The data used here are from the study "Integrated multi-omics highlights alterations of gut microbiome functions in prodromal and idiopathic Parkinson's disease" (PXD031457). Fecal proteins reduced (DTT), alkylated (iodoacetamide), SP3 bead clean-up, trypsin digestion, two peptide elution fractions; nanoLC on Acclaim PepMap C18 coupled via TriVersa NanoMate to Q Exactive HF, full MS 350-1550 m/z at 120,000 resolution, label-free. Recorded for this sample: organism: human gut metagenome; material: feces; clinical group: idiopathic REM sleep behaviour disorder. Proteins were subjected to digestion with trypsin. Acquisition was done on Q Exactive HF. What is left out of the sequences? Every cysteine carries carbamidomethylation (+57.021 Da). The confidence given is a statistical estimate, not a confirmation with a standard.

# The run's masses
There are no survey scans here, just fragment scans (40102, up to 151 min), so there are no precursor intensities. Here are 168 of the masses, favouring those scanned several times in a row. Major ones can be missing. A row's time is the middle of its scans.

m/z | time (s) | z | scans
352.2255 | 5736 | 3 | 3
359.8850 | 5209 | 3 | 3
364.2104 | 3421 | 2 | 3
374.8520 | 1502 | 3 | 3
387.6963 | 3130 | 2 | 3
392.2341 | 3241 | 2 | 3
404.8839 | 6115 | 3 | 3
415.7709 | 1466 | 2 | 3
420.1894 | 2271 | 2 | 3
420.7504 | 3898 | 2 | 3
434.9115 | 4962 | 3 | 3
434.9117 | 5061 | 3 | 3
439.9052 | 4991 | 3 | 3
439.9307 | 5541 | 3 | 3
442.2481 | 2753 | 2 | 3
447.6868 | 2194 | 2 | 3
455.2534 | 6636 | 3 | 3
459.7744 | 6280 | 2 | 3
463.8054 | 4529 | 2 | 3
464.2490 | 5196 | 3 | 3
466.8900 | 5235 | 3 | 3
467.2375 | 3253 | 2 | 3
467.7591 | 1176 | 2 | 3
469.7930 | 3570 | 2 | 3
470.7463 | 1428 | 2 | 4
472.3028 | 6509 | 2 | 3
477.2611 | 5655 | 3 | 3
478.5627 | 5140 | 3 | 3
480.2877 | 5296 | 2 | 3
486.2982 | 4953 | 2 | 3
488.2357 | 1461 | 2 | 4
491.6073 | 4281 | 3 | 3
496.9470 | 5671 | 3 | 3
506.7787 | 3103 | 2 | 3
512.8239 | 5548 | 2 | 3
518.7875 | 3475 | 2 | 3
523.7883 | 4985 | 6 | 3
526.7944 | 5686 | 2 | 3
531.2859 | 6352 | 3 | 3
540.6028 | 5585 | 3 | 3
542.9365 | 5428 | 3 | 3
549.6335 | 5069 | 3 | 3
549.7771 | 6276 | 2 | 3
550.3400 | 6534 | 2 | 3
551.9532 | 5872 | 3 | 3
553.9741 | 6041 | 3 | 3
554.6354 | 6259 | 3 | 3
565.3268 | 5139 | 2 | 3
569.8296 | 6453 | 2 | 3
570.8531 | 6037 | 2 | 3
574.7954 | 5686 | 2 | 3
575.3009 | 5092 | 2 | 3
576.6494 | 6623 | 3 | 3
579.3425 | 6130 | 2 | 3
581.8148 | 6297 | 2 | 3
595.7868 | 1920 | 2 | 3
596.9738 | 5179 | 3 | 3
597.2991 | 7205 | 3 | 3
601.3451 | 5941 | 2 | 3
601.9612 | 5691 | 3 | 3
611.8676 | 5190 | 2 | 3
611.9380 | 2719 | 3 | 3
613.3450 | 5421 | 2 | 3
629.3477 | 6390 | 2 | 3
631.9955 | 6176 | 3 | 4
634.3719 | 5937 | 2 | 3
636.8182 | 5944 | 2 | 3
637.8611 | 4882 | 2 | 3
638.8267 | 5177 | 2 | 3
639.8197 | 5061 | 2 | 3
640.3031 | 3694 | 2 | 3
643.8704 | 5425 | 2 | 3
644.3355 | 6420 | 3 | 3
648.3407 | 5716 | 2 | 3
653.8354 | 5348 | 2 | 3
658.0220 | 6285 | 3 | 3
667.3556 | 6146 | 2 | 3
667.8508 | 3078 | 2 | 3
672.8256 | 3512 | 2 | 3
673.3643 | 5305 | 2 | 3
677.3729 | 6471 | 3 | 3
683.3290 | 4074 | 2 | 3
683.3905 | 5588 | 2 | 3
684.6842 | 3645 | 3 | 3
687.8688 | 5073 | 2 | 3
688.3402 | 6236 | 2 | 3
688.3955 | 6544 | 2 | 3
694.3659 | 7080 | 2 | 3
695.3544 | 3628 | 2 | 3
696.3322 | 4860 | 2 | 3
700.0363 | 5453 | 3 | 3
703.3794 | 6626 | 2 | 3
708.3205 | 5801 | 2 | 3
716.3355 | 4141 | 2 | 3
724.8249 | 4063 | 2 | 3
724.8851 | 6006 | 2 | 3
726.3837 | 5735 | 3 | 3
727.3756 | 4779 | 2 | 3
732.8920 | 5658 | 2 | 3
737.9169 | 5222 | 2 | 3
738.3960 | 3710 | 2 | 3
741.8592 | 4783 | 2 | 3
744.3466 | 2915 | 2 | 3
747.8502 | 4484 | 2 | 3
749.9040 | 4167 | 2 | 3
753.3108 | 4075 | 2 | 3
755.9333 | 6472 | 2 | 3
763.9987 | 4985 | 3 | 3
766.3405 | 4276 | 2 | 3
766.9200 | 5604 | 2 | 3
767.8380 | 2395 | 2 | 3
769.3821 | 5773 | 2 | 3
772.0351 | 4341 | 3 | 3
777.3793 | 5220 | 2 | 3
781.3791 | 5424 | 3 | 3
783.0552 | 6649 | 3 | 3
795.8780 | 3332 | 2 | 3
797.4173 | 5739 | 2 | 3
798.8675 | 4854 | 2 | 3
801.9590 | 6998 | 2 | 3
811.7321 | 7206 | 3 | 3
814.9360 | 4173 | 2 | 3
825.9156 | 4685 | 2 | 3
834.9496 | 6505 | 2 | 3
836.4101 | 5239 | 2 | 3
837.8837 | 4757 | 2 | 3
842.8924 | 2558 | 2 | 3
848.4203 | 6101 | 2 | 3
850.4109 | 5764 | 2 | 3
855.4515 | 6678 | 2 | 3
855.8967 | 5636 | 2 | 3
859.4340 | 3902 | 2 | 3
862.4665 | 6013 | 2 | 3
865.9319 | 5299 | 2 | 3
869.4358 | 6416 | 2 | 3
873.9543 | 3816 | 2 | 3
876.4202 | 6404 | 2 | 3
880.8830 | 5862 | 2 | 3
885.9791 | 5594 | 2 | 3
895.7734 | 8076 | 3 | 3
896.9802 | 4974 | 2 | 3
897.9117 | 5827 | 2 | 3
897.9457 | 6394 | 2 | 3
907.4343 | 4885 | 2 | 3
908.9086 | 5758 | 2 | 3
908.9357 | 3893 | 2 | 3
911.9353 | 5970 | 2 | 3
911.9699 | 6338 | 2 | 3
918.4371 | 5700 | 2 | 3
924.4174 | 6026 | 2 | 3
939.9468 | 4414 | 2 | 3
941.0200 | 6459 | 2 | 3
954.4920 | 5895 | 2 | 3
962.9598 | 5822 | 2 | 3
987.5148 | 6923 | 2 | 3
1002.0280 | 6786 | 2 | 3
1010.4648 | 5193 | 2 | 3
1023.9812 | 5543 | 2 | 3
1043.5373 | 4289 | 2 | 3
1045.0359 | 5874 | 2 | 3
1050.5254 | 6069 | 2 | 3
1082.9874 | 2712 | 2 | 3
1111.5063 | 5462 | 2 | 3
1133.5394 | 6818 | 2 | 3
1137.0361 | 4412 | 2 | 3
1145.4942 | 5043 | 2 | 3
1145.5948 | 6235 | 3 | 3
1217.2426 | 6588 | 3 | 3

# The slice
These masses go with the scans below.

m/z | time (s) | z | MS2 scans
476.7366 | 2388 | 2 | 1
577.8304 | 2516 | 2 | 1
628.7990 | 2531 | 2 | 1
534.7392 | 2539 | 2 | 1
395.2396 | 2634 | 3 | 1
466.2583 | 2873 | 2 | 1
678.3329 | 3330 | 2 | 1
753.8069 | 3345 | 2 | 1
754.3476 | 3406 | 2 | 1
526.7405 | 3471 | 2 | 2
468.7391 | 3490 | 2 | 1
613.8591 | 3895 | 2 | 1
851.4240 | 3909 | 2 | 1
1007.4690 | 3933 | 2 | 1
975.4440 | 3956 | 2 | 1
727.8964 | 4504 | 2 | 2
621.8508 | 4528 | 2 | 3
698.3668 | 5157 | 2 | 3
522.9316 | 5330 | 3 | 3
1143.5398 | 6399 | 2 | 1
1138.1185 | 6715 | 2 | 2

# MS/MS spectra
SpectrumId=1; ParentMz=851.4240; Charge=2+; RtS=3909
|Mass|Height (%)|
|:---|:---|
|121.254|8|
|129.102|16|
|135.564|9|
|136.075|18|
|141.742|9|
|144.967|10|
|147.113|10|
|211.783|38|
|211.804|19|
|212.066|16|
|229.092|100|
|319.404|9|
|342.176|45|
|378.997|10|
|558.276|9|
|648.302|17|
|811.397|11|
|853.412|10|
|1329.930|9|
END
What each peak is: nothing assigned
Shortlist: not identified

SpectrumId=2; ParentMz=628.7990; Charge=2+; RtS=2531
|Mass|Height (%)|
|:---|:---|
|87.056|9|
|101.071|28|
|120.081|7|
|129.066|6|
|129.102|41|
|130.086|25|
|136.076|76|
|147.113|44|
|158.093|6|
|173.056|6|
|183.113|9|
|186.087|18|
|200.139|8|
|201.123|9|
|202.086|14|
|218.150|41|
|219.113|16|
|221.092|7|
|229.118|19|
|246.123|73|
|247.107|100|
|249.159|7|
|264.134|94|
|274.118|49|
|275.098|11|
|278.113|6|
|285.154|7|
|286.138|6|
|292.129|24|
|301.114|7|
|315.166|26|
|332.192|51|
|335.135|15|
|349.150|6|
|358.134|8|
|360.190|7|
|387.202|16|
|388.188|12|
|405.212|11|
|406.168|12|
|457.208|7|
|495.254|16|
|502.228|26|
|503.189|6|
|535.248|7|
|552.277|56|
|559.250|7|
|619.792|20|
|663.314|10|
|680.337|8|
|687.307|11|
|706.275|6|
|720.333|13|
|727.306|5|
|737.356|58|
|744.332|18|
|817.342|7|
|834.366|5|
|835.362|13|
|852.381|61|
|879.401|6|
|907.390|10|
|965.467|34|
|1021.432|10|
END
What each peak is:
y1 +K 147.113
y2 +A 218.150
y3 +N 332.192
y4 +Y 495.254
y5 +G 552.277
y6 +Q 680.337
y7 +G 737.356
y8 +D 852.381
y9 +L 965.467
b2 +QY 292.129
b3 +L 405.212
y1-H2O 129.102
y1-NH3 130.086
y2-H2O 200.139
y2-NH3 201.123
y3-NH3 315.166
y5-NH3 535.248
y6-NH3 663.314
y7-NH3 720.333
y8-H2O 834.366
y8-NH3 835.362
b2-H2O 274.118
b3-H2O 387.202
b3-NH3 388.188
b4-H2O 502.228
b5-H2O 559.250
b6-H2O 687.307
b7-H2O 744.332
b8-H2O 907.390
b9-H2O 1021.432
a1 101.071
a2 264.134
prec-H2O(2+) 619.792
GQ-CO internal 158.093
DG internal 173.056
GQ internal 186.087
GY internal 221.092
LD internal 229.118
YN internal 278.113
LDG internal 286.138
DGQ internal 301.114
GYN internal 335.135
QGY internal 349.150
DGQG internal 358.134
imm N 87.056
imm Y 136.076
Shortlist:
1. QYLDGQGYNAK (prob. 0.99)

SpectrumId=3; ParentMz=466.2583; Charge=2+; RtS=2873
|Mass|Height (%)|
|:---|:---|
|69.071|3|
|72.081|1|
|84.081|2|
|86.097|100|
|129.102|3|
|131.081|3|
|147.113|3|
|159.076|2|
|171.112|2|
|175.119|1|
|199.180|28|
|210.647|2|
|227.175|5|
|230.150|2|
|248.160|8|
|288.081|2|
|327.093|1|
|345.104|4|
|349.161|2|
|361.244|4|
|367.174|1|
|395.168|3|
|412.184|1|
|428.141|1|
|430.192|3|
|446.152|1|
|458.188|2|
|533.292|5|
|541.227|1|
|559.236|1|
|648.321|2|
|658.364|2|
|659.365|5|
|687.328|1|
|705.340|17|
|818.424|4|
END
What each peak is:
y1 +K 147.113
y2 +T 248.160
y3 +L 361.244
y5 +GD 533.292
y6 +N(+0.98) 648.321
y7 +G 705.340
y8 +L 818.424
b2 +IL 227.175
y1-H2O 129.102
y2-H2O 230.150
y7-H2O 687.328
a2 199.180
LG internal 171.112
N(+0.98)GD internal 288.081
GN(+0.98)GD internal 345.104
imm K-NH3 84.081
imm L/I 86.097
Shortlist:
1. ILGN(+0.98)GDLTK (prob. 0.99)

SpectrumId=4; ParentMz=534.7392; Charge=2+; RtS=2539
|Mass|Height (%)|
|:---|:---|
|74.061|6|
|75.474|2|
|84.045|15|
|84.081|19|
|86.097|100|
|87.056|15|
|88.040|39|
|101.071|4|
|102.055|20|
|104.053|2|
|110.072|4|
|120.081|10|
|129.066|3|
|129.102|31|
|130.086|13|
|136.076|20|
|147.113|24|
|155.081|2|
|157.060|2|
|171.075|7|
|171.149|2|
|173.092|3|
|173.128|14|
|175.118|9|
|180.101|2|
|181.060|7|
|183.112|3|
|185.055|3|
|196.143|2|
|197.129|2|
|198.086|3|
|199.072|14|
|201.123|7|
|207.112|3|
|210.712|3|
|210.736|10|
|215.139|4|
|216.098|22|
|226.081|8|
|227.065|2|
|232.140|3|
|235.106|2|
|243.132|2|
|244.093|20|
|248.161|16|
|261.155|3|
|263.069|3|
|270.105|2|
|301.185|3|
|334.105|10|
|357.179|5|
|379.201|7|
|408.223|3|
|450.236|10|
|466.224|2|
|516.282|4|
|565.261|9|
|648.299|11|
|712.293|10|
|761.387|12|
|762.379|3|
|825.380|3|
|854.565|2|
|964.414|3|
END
What each peak is:
y1 +K 147.113
y2 +T 248.161
y3 +M 379.201
y4 +A 450.236
y5 +D 565.261
y6 +M(+15.99) 712.293
y7 +I 825.380
b2 +NE 244.093
b3 +I 357.179
y1-H2O 129.102
y1-NH3 130.086
y6-CH4SO 648.299
y7-CH4SO 761.387
b2-H2O 226.081
b2-NH3 227.065
a1 87.056
a2 216.098
EI-CO internal 215.139
EI internal 243.132
M(+15.99)D internal 263.069
M(+15.99)DA internal 334.105
imm T 74.061
imm E-H2O 84.045
imm K-NH3 84.081
imm L/I 86.097
imm D 88.040
imm E 102.055
imm M 104.053
Shortlist:
1. NEIM(+15.99)DAMTK (prob. 0.99)

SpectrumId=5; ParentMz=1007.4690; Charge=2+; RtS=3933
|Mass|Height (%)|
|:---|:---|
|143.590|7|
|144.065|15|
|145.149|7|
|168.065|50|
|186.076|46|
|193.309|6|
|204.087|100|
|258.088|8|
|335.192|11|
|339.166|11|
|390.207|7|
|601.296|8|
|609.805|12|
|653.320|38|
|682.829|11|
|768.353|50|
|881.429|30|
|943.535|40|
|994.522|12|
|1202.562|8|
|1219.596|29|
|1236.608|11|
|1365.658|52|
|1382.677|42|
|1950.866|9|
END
What each peak is: nothing assigned
Shortlist: none found

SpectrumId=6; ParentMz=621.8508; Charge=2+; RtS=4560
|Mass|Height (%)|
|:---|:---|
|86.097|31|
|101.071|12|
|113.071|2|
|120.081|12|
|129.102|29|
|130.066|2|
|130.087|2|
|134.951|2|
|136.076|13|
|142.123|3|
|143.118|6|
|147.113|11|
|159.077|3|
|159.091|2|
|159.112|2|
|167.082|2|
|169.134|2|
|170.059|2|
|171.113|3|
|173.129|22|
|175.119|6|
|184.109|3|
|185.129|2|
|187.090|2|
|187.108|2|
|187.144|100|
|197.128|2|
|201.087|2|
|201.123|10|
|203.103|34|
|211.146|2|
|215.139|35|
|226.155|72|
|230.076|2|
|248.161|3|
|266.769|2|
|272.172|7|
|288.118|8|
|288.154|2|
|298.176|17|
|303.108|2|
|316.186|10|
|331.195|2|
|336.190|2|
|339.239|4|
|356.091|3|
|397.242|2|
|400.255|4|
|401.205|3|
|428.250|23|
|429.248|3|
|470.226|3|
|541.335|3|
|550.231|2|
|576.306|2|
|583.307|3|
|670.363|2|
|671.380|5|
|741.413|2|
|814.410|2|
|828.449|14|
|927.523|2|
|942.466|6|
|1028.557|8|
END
What each peak is:
y2 +PS 203.103
y3 +K 331.195
y4 +P 428.250
y5 +L 541.335
y7 +AE 741.413
y8 +S 828.449
y9 +V 927.523
y10 +T 1028.557
b2 +TI 215.139
b3 +T 316.186
b2-H2O 197.128
b3-H2O 298.176
b4-H2O 397.242
a2 187.144
SA internal 159.077
VS-CO internal 159.112
TV-CO internal 173.129
VS internal 187.108
AE internal 201.087
TV internal 201.123
LP internal 211.146
PK internal 226.155
SAE internal 288.118
TVS internal 288.154
LPK internal 339.239
SAEL internal 401.205
imm L/I 86.097
Shortlist:
1. TITVSAELPKPS (prob. 0.99)

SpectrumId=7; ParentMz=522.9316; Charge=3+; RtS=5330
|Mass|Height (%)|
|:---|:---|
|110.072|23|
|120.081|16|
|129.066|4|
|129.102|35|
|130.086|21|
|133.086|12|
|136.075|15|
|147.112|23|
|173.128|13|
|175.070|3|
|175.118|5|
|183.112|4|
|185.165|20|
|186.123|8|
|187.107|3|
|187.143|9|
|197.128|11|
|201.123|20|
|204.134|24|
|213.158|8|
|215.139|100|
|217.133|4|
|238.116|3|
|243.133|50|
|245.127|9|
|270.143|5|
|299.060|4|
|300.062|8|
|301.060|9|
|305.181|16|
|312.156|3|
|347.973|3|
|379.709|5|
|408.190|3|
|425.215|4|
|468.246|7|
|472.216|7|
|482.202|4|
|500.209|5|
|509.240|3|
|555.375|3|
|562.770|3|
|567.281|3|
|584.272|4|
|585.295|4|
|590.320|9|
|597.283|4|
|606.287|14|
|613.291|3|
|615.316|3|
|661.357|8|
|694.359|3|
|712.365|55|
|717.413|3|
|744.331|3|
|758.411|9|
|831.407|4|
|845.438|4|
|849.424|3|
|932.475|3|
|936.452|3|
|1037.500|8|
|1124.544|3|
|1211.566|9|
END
What each peak is:
y1 +K 147.112
y2 +G 204.134
y3 +T 305.181
y4 +Y 468.246
y5 +F 615.316
y6 +P 712.365
y7 +H 849.424
y7(2+) 425.215
y8 +S 936.452
y9 +T 1037.500
y10 +S 1124.544
y10(2+) 562.770
y11 +S 1211.566
y11(2+) 606.287
b2 +IE 243.133
y1-H2O 129.102
y1-NH3 130.086
y2-H2O 186.123
y2-NH3 187.107
y6-H2O 694.359
y7-H2O 831.407
y11-H2O(2+) 597.283
a2 215.139
IS-CO internal 173.128
SS internal 175.070
IS-H2O internal 183.112
IS internal 201.123
PF-CO internal 217.133
PF internal 245.127
PFY internal 408.190
PFYT internal 509.240
imm H 110.072
imm F 120.081
imm Y 136.075
Shortlist:
1. IEISSTSHPFYTGK (prob. 0.99)

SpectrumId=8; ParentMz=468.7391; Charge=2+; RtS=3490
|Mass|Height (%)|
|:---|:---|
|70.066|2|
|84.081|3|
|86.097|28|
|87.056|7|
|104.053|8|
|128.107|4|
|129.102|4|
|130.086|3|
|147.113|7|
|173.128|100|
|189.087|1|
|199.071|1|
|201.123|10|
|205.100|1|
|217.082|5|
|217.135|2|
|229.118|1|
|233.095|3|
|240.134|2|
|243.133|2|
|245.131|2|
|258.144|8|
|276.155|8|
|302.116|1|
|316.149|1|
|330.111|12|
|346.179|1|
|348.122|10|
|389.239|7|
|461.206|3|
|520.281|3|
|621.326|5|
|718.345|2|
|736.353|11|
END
What each peak is:
y1 +K 147.113
y2 +E 276.155
y3 +L 389.239
y4 +M 520.281
y5 +T 621.326
y6 +D 736.353
b2 +SL 201.123
b3 +D 316.149
y1-H2O 129.102
y1-NH3 130.086
y2-H2O 258.144
y6-H2O 718.345
a2 173.128
DT-CO internal 189.087
DT-H2O internal 199.071
TM-CO internal 205.100
DT internal 217.082
ML-CO internal 217.135
LD internal 229.118
TM internal 233.095
LE internal 243.133
ML internal 245.131
DTM-H2O internal 330.111
TML internal 346.179
DTM internal 348.122
LDTM internal 461.206
imm K-NH3 84.081
imm L/I 86.097
imm M 104.053
Shortlist:
1. SLDTMLEK (prob. 0.99)

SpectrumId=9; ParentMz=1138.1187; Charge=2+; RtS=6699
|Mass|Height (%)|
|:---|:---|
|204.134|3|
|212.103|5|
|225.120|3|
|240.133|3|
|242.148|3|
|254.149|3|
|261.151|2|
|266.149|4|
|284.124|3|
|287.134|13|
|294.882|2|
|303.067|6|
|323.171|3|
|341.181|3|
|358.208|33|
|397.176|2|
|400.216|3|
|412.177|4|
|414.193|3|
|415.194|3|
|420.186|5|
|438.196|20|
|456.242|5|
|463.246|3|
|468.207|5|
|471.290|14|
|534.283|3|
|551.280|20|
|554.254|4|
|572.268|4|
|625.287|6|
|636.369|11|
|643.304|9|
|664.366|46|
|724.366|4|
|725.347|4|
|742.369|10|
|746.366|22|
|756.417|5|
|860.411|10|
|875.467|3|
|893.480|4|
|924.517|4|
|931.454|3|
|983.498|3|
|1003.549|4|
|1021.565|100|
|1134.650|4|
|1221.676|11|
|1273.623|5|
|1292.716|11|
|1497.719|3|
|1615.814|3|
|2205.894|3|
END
What each peak is:
y2 +NK 261.151
y3 +P 358.208
y4 +L 471.290
y7 +GDI 756.417
y9 +PA 924.517
y10 +P 1021.565
y11 +L 1134.650
y12 +S 1221.676
y13 +A 1292.716
b3 +SAQ 287.134
b4 +L 400.216
b6 +GD 572.268
b7 +A 643.304
b8 +V 742.369
b10 +QL 983.498
y3-NH3 341.181
y10-H2O 1003.549
b6-H2O 554.254
b7-H2O 625.287
b8-H2O 724.366
b8-NH3 725.347
PN internal 212.103
QL internal 242.148
PPA internal 266.149
PPAG internal 323.171
QLGD internal 414.193
PPAGD internal 438.196
PPAGDI internal 551.280
Shortlist:
1. SAQLGDAVQLASLPPAGDILPNK (prob. 0.99)

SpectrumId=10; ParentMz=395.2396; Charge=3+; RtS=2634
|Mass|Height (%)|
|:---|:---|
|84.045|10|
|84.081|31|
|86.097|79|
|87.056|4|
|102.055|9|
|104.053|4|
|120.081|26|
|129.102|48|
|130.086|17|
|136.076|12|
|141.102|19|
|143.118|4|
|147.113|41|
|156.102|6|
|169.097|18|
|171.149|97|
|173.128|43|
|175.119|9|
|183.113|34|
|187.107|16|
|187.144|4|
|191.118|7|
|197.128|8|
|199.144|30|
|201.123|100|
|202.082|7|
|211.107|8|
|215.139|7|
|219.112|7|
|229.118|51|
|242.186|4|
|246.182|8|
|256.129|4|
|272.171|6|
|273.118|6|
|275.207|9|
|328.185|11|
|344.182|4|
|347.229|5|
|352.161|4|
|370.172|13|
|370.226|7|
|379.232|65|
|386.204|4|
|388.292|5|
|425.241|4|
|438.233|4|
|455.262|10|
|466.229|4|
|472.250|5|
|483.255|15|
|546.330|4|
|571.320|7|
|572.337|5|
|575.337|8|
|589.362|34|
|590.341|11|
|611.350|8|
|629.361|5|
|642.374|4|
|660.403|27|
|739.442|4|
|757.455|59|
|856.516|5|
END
What each peak is:
y1 +K 147.113
y2 +K 275.207
y3 +L 388.292
y5 +SN 589.362
y6 +A 660.403
y7 +P 757.455
y7(2+) 379.232
y8 +V 856.516
b2 +VV 199.144
b3 +E 328.185
y1-H2O 129.102
y1-NH3 130.086
y5-NH3 572.337
y7-H2O 739.442
y7-H2O(2+) 370.226
a2 171.149
PA-CO internal 141.102
PA internal 169.097
VP internal 197.128
VE-CO internal 201.123
SN internal 202.082
VE-H2O internal 211.107
VE internal 229.118
LK internal 242.186
PAS internal 256.129
ASN internal 273.118
PASN internal 370.172
ASNL internal 386.204
VEVP internal 425.241
PASNL internal 483.255
PASNLK internal 611.350
imm E-H2O 84.045
imm K-NH3 84.081
imm L/I 86.097
imm N 87.056
imm E 102.055
Shortlist:
1. VVEVPASNLKK (prob. 0.99)

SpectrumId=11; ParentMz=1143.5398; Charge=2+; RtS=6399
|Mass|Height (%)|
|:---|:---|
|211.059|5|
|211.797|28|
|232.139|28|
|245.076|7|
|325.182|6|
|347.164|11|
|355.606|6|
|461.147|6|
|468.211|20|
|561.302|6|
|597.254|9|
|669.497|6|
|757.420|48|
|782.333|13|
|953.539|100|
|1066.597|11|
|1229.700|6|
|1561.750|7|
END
What each peak is:
y2 +GR 232.139
y3 +D 347.164
y5 +TI 561.302
y7 +PV 757.420
y9 +PV 953.539
y11 +YI 1229.700
y14 +GCD 1561.750
b5 468.211
b6 +E 597.254
b8 +QG 782.333
DE internal 245.076
QGCD internal 461.147
Shortlist:
1. (-17.03)-QAGLDEQGCDYIPVPVTIDGR (prob. 0.99)

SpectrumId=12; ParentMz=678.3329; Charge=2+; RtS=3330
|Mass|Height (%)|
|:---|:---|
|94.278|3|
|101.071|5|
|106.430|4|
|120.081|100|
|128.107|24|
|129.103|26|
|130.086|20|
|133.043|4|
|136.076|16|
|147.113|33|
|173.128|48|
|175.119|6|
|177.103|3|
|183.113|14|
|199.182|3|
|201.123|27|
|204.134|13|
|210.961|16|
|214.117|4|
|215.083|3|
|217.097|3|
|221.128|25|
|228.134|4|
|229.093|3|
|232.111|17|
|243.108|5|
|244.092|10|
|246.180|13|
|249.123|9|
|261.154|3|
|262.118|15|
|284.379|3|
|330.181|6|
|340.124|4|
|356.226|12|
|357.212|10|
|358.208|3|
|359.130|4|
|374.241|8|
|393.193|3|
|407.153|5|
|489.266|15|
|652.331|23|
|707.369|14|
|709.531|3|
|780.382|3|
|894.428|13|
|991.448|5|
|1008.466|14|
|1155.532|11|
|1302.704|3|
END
What each peak is:
y1 +K 147.113
y2 +V 246.180
y3 +Q 374.241
y4 +D 489.266
y5 +Y 652.331
y6 +Q 780.382
y7 +N 894.428
y8 +N 1008.466
y9 +F 1155.532
b2 +VT 201.123
y1-H2O 129.103
y1-NH3 130.086
y3-H2O 356.226
y3-NH3 357.212
y8-NH3 991.448
b2-H2O 183.113
b3-H2O 330.181
a2 173.128
TF-CO internal 221.128
QV internal 228.134
NN internal 229.093
NQ internal 243.108
DQ internal 244.092
TF internal 249.123
FN internal 262.118
QYD internal 407.153
imm Q 101.071
imm F 120.081
imm Y 136.076
Shortlist:
1. VTFNNQYDQVK (prob. 0.99)

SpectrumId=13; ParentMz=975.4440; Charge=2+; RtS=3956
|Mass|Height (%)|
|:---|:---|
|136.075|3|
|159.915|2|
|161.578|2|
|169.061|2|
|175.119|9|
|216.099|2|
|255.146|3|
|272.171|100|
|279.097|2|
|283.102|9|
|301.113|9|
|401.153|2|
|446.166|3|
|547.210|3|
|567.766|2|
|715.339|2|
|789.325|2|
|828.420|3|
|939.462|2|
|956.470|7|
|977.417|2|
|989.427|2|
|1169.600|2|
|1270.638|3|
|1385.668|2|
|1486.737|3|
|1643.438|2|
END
What each peak is:
y1 +R 175.119
y2 +P 272.171
y6 715.339
y7 +I 828.420
y8 +Q 956.470
y10 +NV 1169.600
y11 +T 1270.638
y12 +D 1385.668
y13 +T 1486.737
b3 +EGN 301.113
y2-NH3 255.146
y8-NH3 939.462
b2-H2O 169.061
b3-H2O 283.102
b4-H2O 446.166
b5-H2O 547.210
TN internal 216.099
imm Y 136.075
Shortlist:
1. EGNYTDTNVQINDVDPR (prob. 0.99)

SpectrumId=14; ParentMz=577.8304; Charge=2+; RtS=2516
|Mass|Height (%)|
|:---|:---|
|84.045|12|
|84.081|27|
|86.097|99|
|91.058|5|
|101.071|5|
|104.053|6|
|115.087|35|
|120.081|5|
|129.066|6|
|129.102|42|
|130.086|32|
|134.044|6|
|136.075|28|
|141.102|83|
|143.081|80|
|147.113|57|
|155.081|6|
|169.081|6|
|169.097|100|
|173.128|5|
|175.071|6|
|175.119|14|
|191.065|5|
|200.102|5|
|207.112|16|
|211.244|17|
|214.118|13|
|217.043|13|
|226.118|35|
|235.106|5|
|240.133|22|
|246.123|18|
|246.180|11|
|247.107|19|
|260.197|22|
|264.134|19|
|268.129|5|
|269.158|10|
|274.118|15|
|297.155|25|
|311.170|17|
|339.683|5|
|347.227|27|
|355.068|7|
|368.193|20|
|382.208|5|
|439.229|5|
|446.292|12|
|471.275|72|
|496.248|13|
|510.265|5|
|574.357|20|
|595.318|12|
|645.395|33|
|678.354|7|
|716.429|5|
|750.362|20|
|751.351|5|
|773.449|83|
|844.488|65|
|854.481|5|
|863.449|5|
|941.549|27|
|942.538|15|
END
What each peak is:
y3 +KVT 347.227
y4 +V 446.292
y6 +GA 574.357
y7 +A 645.395
y9 +AG 773.449
y10 +A 844.488
y11 +P 941.549
y11(2+) 471.275
b2 +AA 143.081
b3 +A 214.118
b4 +P 311.170
b5 +A 382.208
b7 +AG 510.265
a2 115.087
AAG internal 200.102
AAP internal 240.133
PAAG internal 297.155
PAAGA internal 368.193
imm K-NH3 84.081
Shortlist:
1. AAAPAAGAGAVKVT (prob. 0.85)
2. AAAPAGAAGAVKVT (prob. 0.15)
The order of two neighbouring residues is in doubt.

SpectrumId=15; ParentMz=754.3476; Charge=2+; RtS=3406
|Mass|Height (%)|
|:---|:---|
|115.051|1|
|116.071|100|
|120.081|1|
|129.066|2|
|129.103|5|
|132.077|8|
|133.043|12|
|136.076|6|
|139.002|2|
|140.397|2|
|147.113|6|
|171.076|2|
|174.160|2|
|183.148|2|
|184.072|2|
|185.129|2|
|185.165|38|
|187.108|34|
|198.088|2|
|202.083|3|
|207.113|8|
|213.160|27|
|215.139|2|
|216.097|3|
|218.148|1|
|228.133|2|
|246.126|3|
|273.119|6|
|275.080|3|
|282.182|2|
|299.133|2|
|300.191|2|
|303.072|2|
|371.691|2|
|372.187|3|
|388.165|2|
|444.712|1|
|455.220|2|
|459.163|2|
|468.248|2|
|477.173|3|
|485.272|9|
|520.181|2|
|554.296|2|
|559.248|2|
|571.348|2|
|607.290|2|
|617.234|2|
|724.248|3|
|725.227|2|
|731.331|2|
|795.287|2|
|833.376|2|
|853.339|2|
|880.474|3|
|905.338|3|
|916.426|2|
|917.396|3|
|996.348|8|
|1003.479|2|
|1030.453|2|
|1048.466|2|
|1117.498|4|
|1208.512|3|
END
What each peak is:
y1 +P 116.071
y2 +A 187.108
b2 +IV 213.160
b3 +S 300.191
b5 +NA 485.272
b8 +SCT 833.376
b10 +TN 1048.466
b11 +C 1208.512
b3-H2O 282.182
b5-NH3 468.248
b6-H2O 554.296
b9-H2O 916.426
b9-NH3 917.396
b10-H2O 1030.453
a2 185.165
SN-H2O internal 184.072
LA internal 185.129
TN-H2O internal 198.088
SN internal 202.083
TN internal 216.097
SNA internal 273.119
NC internal 275.080
VSNA internal 372.187
NCL internal 388.165
CTTN internal 477.173
imm C(cam) 133.043
Shortlist:
1. IVSNASCTTNCLAP (prob. 0.99)

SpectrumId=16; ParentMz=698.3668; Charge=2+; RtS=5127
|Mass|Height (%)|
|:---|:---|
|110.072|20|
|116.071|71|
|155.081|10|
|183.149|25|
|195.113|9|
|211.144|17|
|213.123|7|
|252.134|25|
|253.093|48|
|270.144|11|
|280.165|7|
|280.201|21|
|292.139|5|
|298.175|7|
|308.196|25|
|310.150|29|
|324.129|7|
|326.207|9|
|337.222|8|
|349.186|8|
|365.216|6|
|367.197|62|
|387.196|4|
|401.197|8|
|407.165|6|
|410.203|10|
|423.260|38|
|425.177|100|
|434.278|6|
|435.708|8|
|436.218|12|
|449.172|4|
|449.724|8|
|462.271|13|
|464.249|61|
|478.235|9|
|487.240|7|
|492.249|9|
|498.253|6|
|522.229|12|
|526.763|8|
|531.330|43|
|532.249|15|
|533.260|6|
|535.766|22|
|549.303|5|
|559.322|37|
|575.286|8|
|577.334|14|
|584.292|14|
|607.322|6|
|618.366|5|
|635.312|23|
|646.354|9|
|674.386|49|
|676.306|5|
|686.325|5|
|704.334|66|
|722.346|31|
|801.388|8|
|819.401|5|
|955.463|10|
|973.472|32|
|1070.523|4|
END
What each peak is: nothing assigned
Shortlist: no reliable match

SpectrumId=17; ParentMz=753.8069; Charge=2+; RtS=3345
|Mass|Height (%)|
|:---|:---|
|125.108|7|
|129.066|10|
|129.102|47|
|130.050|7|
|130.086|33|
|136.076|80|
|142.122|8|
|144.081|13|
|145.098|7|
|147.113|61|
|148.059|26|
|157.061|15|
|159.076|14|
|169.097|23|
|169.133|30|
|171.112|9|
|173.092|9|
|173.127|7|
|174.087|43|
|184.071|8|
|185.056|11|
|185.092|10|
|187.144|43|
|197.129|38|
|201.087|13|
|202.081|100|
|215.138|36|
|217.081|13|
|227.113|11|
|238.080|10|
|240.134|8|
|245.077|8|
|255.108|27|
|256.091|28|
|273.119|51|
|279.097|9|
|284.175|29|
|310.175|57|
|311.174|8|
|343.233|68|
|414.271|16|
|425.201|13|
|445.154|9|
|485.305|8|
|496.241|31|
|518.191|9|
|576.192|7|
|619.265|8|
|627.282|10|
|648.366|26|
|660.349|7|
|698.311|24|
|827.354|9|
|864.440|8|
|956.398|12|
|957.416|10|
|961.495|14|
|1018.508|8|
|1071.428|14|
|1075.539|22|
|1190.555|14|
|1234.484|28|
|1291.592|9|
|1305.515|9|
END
What each peak is:
y1 +K 147.113
y2 +Y 310.175
y3 +D 425.201
y4 +A 496.241
y5 +M 627.282
y6 +A 698.311
y7 +E 827.354
y8 +E 956.398
y9 +D 1071.428
y10 +Y 1234.484
y11 +A 1305.515
b2 +NS 202.081
b3 +A 273.119
y1-H2O 129.102
y1-NH3 130.086
b2-H2O 184.071
b2-NH3 185.056
b3-H2O 255.108
b3-NH3 256.091
a2 174.087
SA internal 159.076
EA-CO internal 173.092
EA internal 201.087
DE-CO internal 217.081
DE internal 245.077
YD internal 279.097
DEEA internal 445.154
imm Y 136.076
Shortlist:
1. NSAYDEEAMADYK (prob. 0.99)

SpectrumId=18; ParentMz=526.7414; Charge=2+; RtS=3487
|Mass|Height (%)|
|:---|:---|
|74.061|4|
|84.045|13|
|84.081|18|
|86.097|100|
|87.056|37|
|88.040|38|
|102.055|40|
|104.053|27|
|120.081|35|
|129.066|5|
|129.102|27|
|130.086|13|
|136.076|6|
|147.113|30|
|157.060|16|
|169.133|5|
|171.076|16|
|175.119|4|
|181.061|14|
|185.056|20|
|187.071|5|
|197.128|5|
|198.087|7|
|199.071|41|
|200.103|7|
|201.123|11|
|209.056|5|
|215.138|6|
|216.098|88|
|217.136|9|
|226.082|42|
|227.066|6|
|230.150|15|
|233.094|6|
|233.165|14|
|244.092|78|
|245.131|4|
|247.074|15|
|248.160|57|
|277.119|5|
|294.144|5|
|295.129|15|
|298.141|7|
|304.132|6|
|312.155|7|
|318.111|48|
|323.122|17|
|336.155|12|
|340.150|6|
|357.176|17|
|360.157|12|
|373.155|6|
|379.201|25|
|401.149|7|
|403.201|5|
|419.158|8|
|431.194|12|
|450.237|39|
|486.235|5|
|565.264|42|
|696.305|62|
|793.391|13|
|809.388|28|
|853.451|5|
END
Relative to scan 4, this peptide measures about 16.00 Da lighter. The peaks in common include that scan's b2, b3, y1, y2, y3, y4 and y5. Moved by the same mass: scan 4's y6 to 696.305, y7 to 809.388.
What each peak is:
y1 +K 147.113
y2 +T 248.160
y3 +M 379.201
y4 +A 450.237
y5 +D 565.264
y6 +M 696.305
y7 +I 809.388
b2 +NE 244.092
b3 +I 357.176
y1-H2O 129.102
y1-NH3 130.086
y2-H2O 230.150
b2-H2O 226.082
b2-NH3 227.066
b3-NH3 340.150
a1 87.056
a2 216.098
DA internal 187.071
IM-CO internal 217.136
MT internal 233.094
IM internal 245.131
MD internal 247.074
AMT internal 304.132
MDA internal 318.111
IMD internal 360.157
DAMT internal 419.158
IMDA internal 431.194
imm T 74.061
imm E-H2O 84.045
imm K-NH3 84.081
imm L/I 86.097
imm D 88.040
imm E 102.055
imm M 104.053
Shortlist:
1. NEIMDAMTK (prob. 0.99)

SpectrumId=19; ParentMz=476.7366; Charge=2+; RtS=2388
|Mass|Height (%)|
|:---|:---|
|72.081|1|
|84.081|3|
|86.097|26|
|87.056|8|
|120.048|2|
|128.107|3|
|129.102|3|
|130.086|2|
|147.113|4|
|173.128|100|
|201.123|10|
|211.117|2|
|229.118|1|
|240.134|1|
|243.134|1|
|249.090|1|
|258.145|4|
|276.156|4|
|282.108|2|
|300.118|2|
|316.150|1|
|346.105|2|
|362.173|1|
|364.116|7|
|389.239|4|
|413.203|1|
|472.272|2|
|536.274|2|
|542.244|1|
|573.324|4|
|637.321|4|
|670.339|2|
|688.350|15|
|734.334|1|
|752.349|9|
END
Against scan 8, this peptide measures about 16.00 Da heavier. Shared peaks include that scan's b2, b3, y1, y2 and y3. Shifted by that mass: that scan's y4 to 536.274, y5 to 637.321, y6 to 752.349.
What each peak is:
y1 +K 147.113
y2 +E 276.156
y3 +L 389.239
y4 +M(+15.99) 536.274
y5 +T 637.321
y6 +D 752.349
b2 +SL 201.123
b3 +D 316.150
y1-H2O 129.102
y1-NH3 130.086
y2-H2O 258.145
y5-CH4SO 573.324
y6-CH4SO 688.350
y6-H2O 734.334
a2 173.128
LD internal 229.118
LE internal 243.134
TM(+15.99) internal 249.090
DTM(+15.99)-H2O internal 346.105
TM(+15.99)L internal 362.173
DTM(+15.99) internal 364.116
imm K-NH3 84.081
imm L/I 86.097
Shortlist:
1. SLDTM(+15.99)LEK (prob. 0.99)

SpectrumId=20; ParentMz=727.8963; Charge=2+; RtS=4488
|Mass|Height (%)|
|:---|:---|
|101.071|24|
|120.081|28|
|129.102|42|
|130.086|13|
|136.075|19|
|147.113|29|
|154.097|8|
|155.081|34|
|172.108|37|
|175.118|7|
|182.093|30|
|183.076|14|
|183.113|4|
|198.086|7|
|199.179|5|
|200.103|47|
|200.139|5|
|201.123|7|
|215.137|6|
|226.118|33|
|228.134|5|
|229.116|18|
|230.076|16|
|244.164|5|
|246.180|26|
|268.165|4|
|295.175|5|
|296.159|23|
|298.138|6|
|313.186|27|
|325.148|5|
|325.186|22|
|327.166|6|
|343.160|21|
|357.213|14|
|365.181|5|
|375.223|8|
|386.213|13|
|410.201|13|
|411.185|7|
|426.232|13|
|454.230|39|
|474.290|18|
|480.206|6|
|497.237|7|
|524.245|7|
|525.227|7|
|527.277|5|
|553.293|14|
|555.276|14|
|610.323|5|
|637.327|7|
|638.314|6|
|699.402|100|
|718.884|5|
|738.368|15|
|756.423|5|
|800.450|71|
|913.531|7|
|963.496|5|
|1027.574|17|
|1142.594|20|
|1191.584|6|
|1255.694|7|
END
What each peak is:
y1 +K 147.113
y2 +V 246.180
y3 +E 375.223
y4 +V 474.290
y6 +PQ 699.402
y7 +T 800.450
y8 +I 913.531
y9 +N 1027.574
y10 +D 1142.594
y11 +L 1255.694
b2 +QA 200.103
b3 +L 313.186
y1-H2O 129.102
y1-NH3 130.086
y3-H2O 357.213
b2-H2O 182.093
b2-NH3 183.076
b3-H2O 295.175
b3-NH3 296.159
b4-H2O 410.201
b4-NH3 411.185
b5-H2O 524.245
b5-NH3 525.227
b6-H2O 637.327
b6-NH3 638.314
b7-H2O 738.368
b9-H2O 963.496
b11-H2O 1191.584
a1 101.071
a2 172.108
prec-H2O(2+) 718.884
NI-CO internal 200.139
LD-CO internal 201.123
IT internal 215.137
PQ internal 226.118
NI internal 228.134
LD internal 229.116
DN internal 230.076
PQV internal 325.186
TPQ internal 327.166
LDN internal 343.160
NITP internal 426.232
PQVE internal 454.230
PQVEV internal 553.293
Shortlist:
1. QALDNITPQVEVK (prob. 0.99)

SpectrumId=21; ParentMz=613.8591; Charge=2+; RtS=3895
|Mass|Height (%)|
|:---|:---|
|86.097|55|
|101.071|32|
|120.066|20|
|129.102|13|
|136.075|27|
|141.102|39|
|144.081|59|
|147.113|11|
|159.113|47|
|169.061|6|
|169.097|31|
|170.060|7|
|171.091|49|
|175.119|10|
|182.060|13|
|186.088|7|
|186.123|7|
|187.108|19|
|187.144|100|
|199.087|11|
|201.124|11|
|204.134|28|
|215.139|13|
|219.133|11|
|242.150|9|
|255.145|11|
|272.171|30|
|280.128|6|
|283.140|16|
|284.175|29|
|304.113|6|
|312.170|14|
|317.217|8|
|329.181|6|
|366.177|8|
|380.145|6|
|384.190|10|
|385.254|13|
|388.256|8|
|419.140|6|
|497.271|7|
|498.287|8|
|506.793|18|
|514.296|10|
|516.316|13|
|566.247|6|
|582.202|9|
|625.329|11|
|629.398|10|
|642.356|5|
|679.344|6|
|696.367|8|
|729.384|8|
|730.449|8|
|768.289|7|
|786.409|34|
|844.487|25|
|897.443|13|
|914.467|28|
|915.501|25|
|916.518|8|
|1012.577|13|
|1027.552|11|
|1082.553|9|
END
What each peak is:
y1 +K 147.113
y2 +G 204.134
y3 +I 317.217
y4 +A 388.256
y5 +Q 516.316
y6 +I 629.398
y7 +T 730.449
y8 +N 844.487
y10 +PA 1012.577
y10(2+) 506.793
b2 +TI 215.139
b5 +PAN 497.271
y1-H2O 129.102
y2-H2O 186.123
y2-NH3 187.108
a2 187.144
AIG internal 242.150
PAN internal 283.140
NTI internal 329.181
PANT internal 384.190
PANTIQ internal 625.329
imm L/I 86.097
imm Q 101.071
Shortlist:
1. TIPANTIQAIGK (prob. 0.99)

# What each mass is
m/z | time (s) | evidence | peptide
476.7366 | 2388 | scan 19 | SLDTM(+15.99)LEK
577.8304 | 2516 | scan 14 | AAAPAAGAGAVKVT
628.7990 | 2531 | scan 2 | QYLDGQGYNAK
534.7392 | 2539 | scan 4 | NEIM(+15.99)DAMTK
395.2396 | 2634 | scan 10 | VVEVPASNLKK
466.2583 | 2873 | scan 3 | ILGN(+0.98)GDLTK
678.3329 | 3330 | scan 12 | VTFNNQYDQVK
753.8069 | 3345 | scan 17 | NSAYDEEAMADYK
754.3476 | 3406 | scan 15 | IVSNASCTTNCLAP
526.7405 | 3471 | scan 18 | NEIMDAMTK
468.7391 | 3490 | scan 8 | SLDTMLEK
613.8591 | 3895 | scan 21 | TIPANTIQAIGK
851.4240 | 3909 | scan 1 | unassigned
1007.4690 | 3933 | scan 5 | unassigned
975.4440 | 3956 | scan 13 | EGNYTDTNVQINDVDPR
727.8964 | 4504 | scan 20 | QALDNITPQVEVK
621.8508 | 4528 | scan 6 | TITVSAELPKPS
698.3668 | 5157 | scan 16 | unassigned
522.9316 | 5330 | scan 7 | IEISSTSHPFYTGK
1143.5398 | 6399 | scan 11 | (-17.03)-QAGLDEQGCDYIPVPVTIDGR
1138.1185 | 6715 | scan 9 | SAQLGDAVQLASLPPAGDILPNK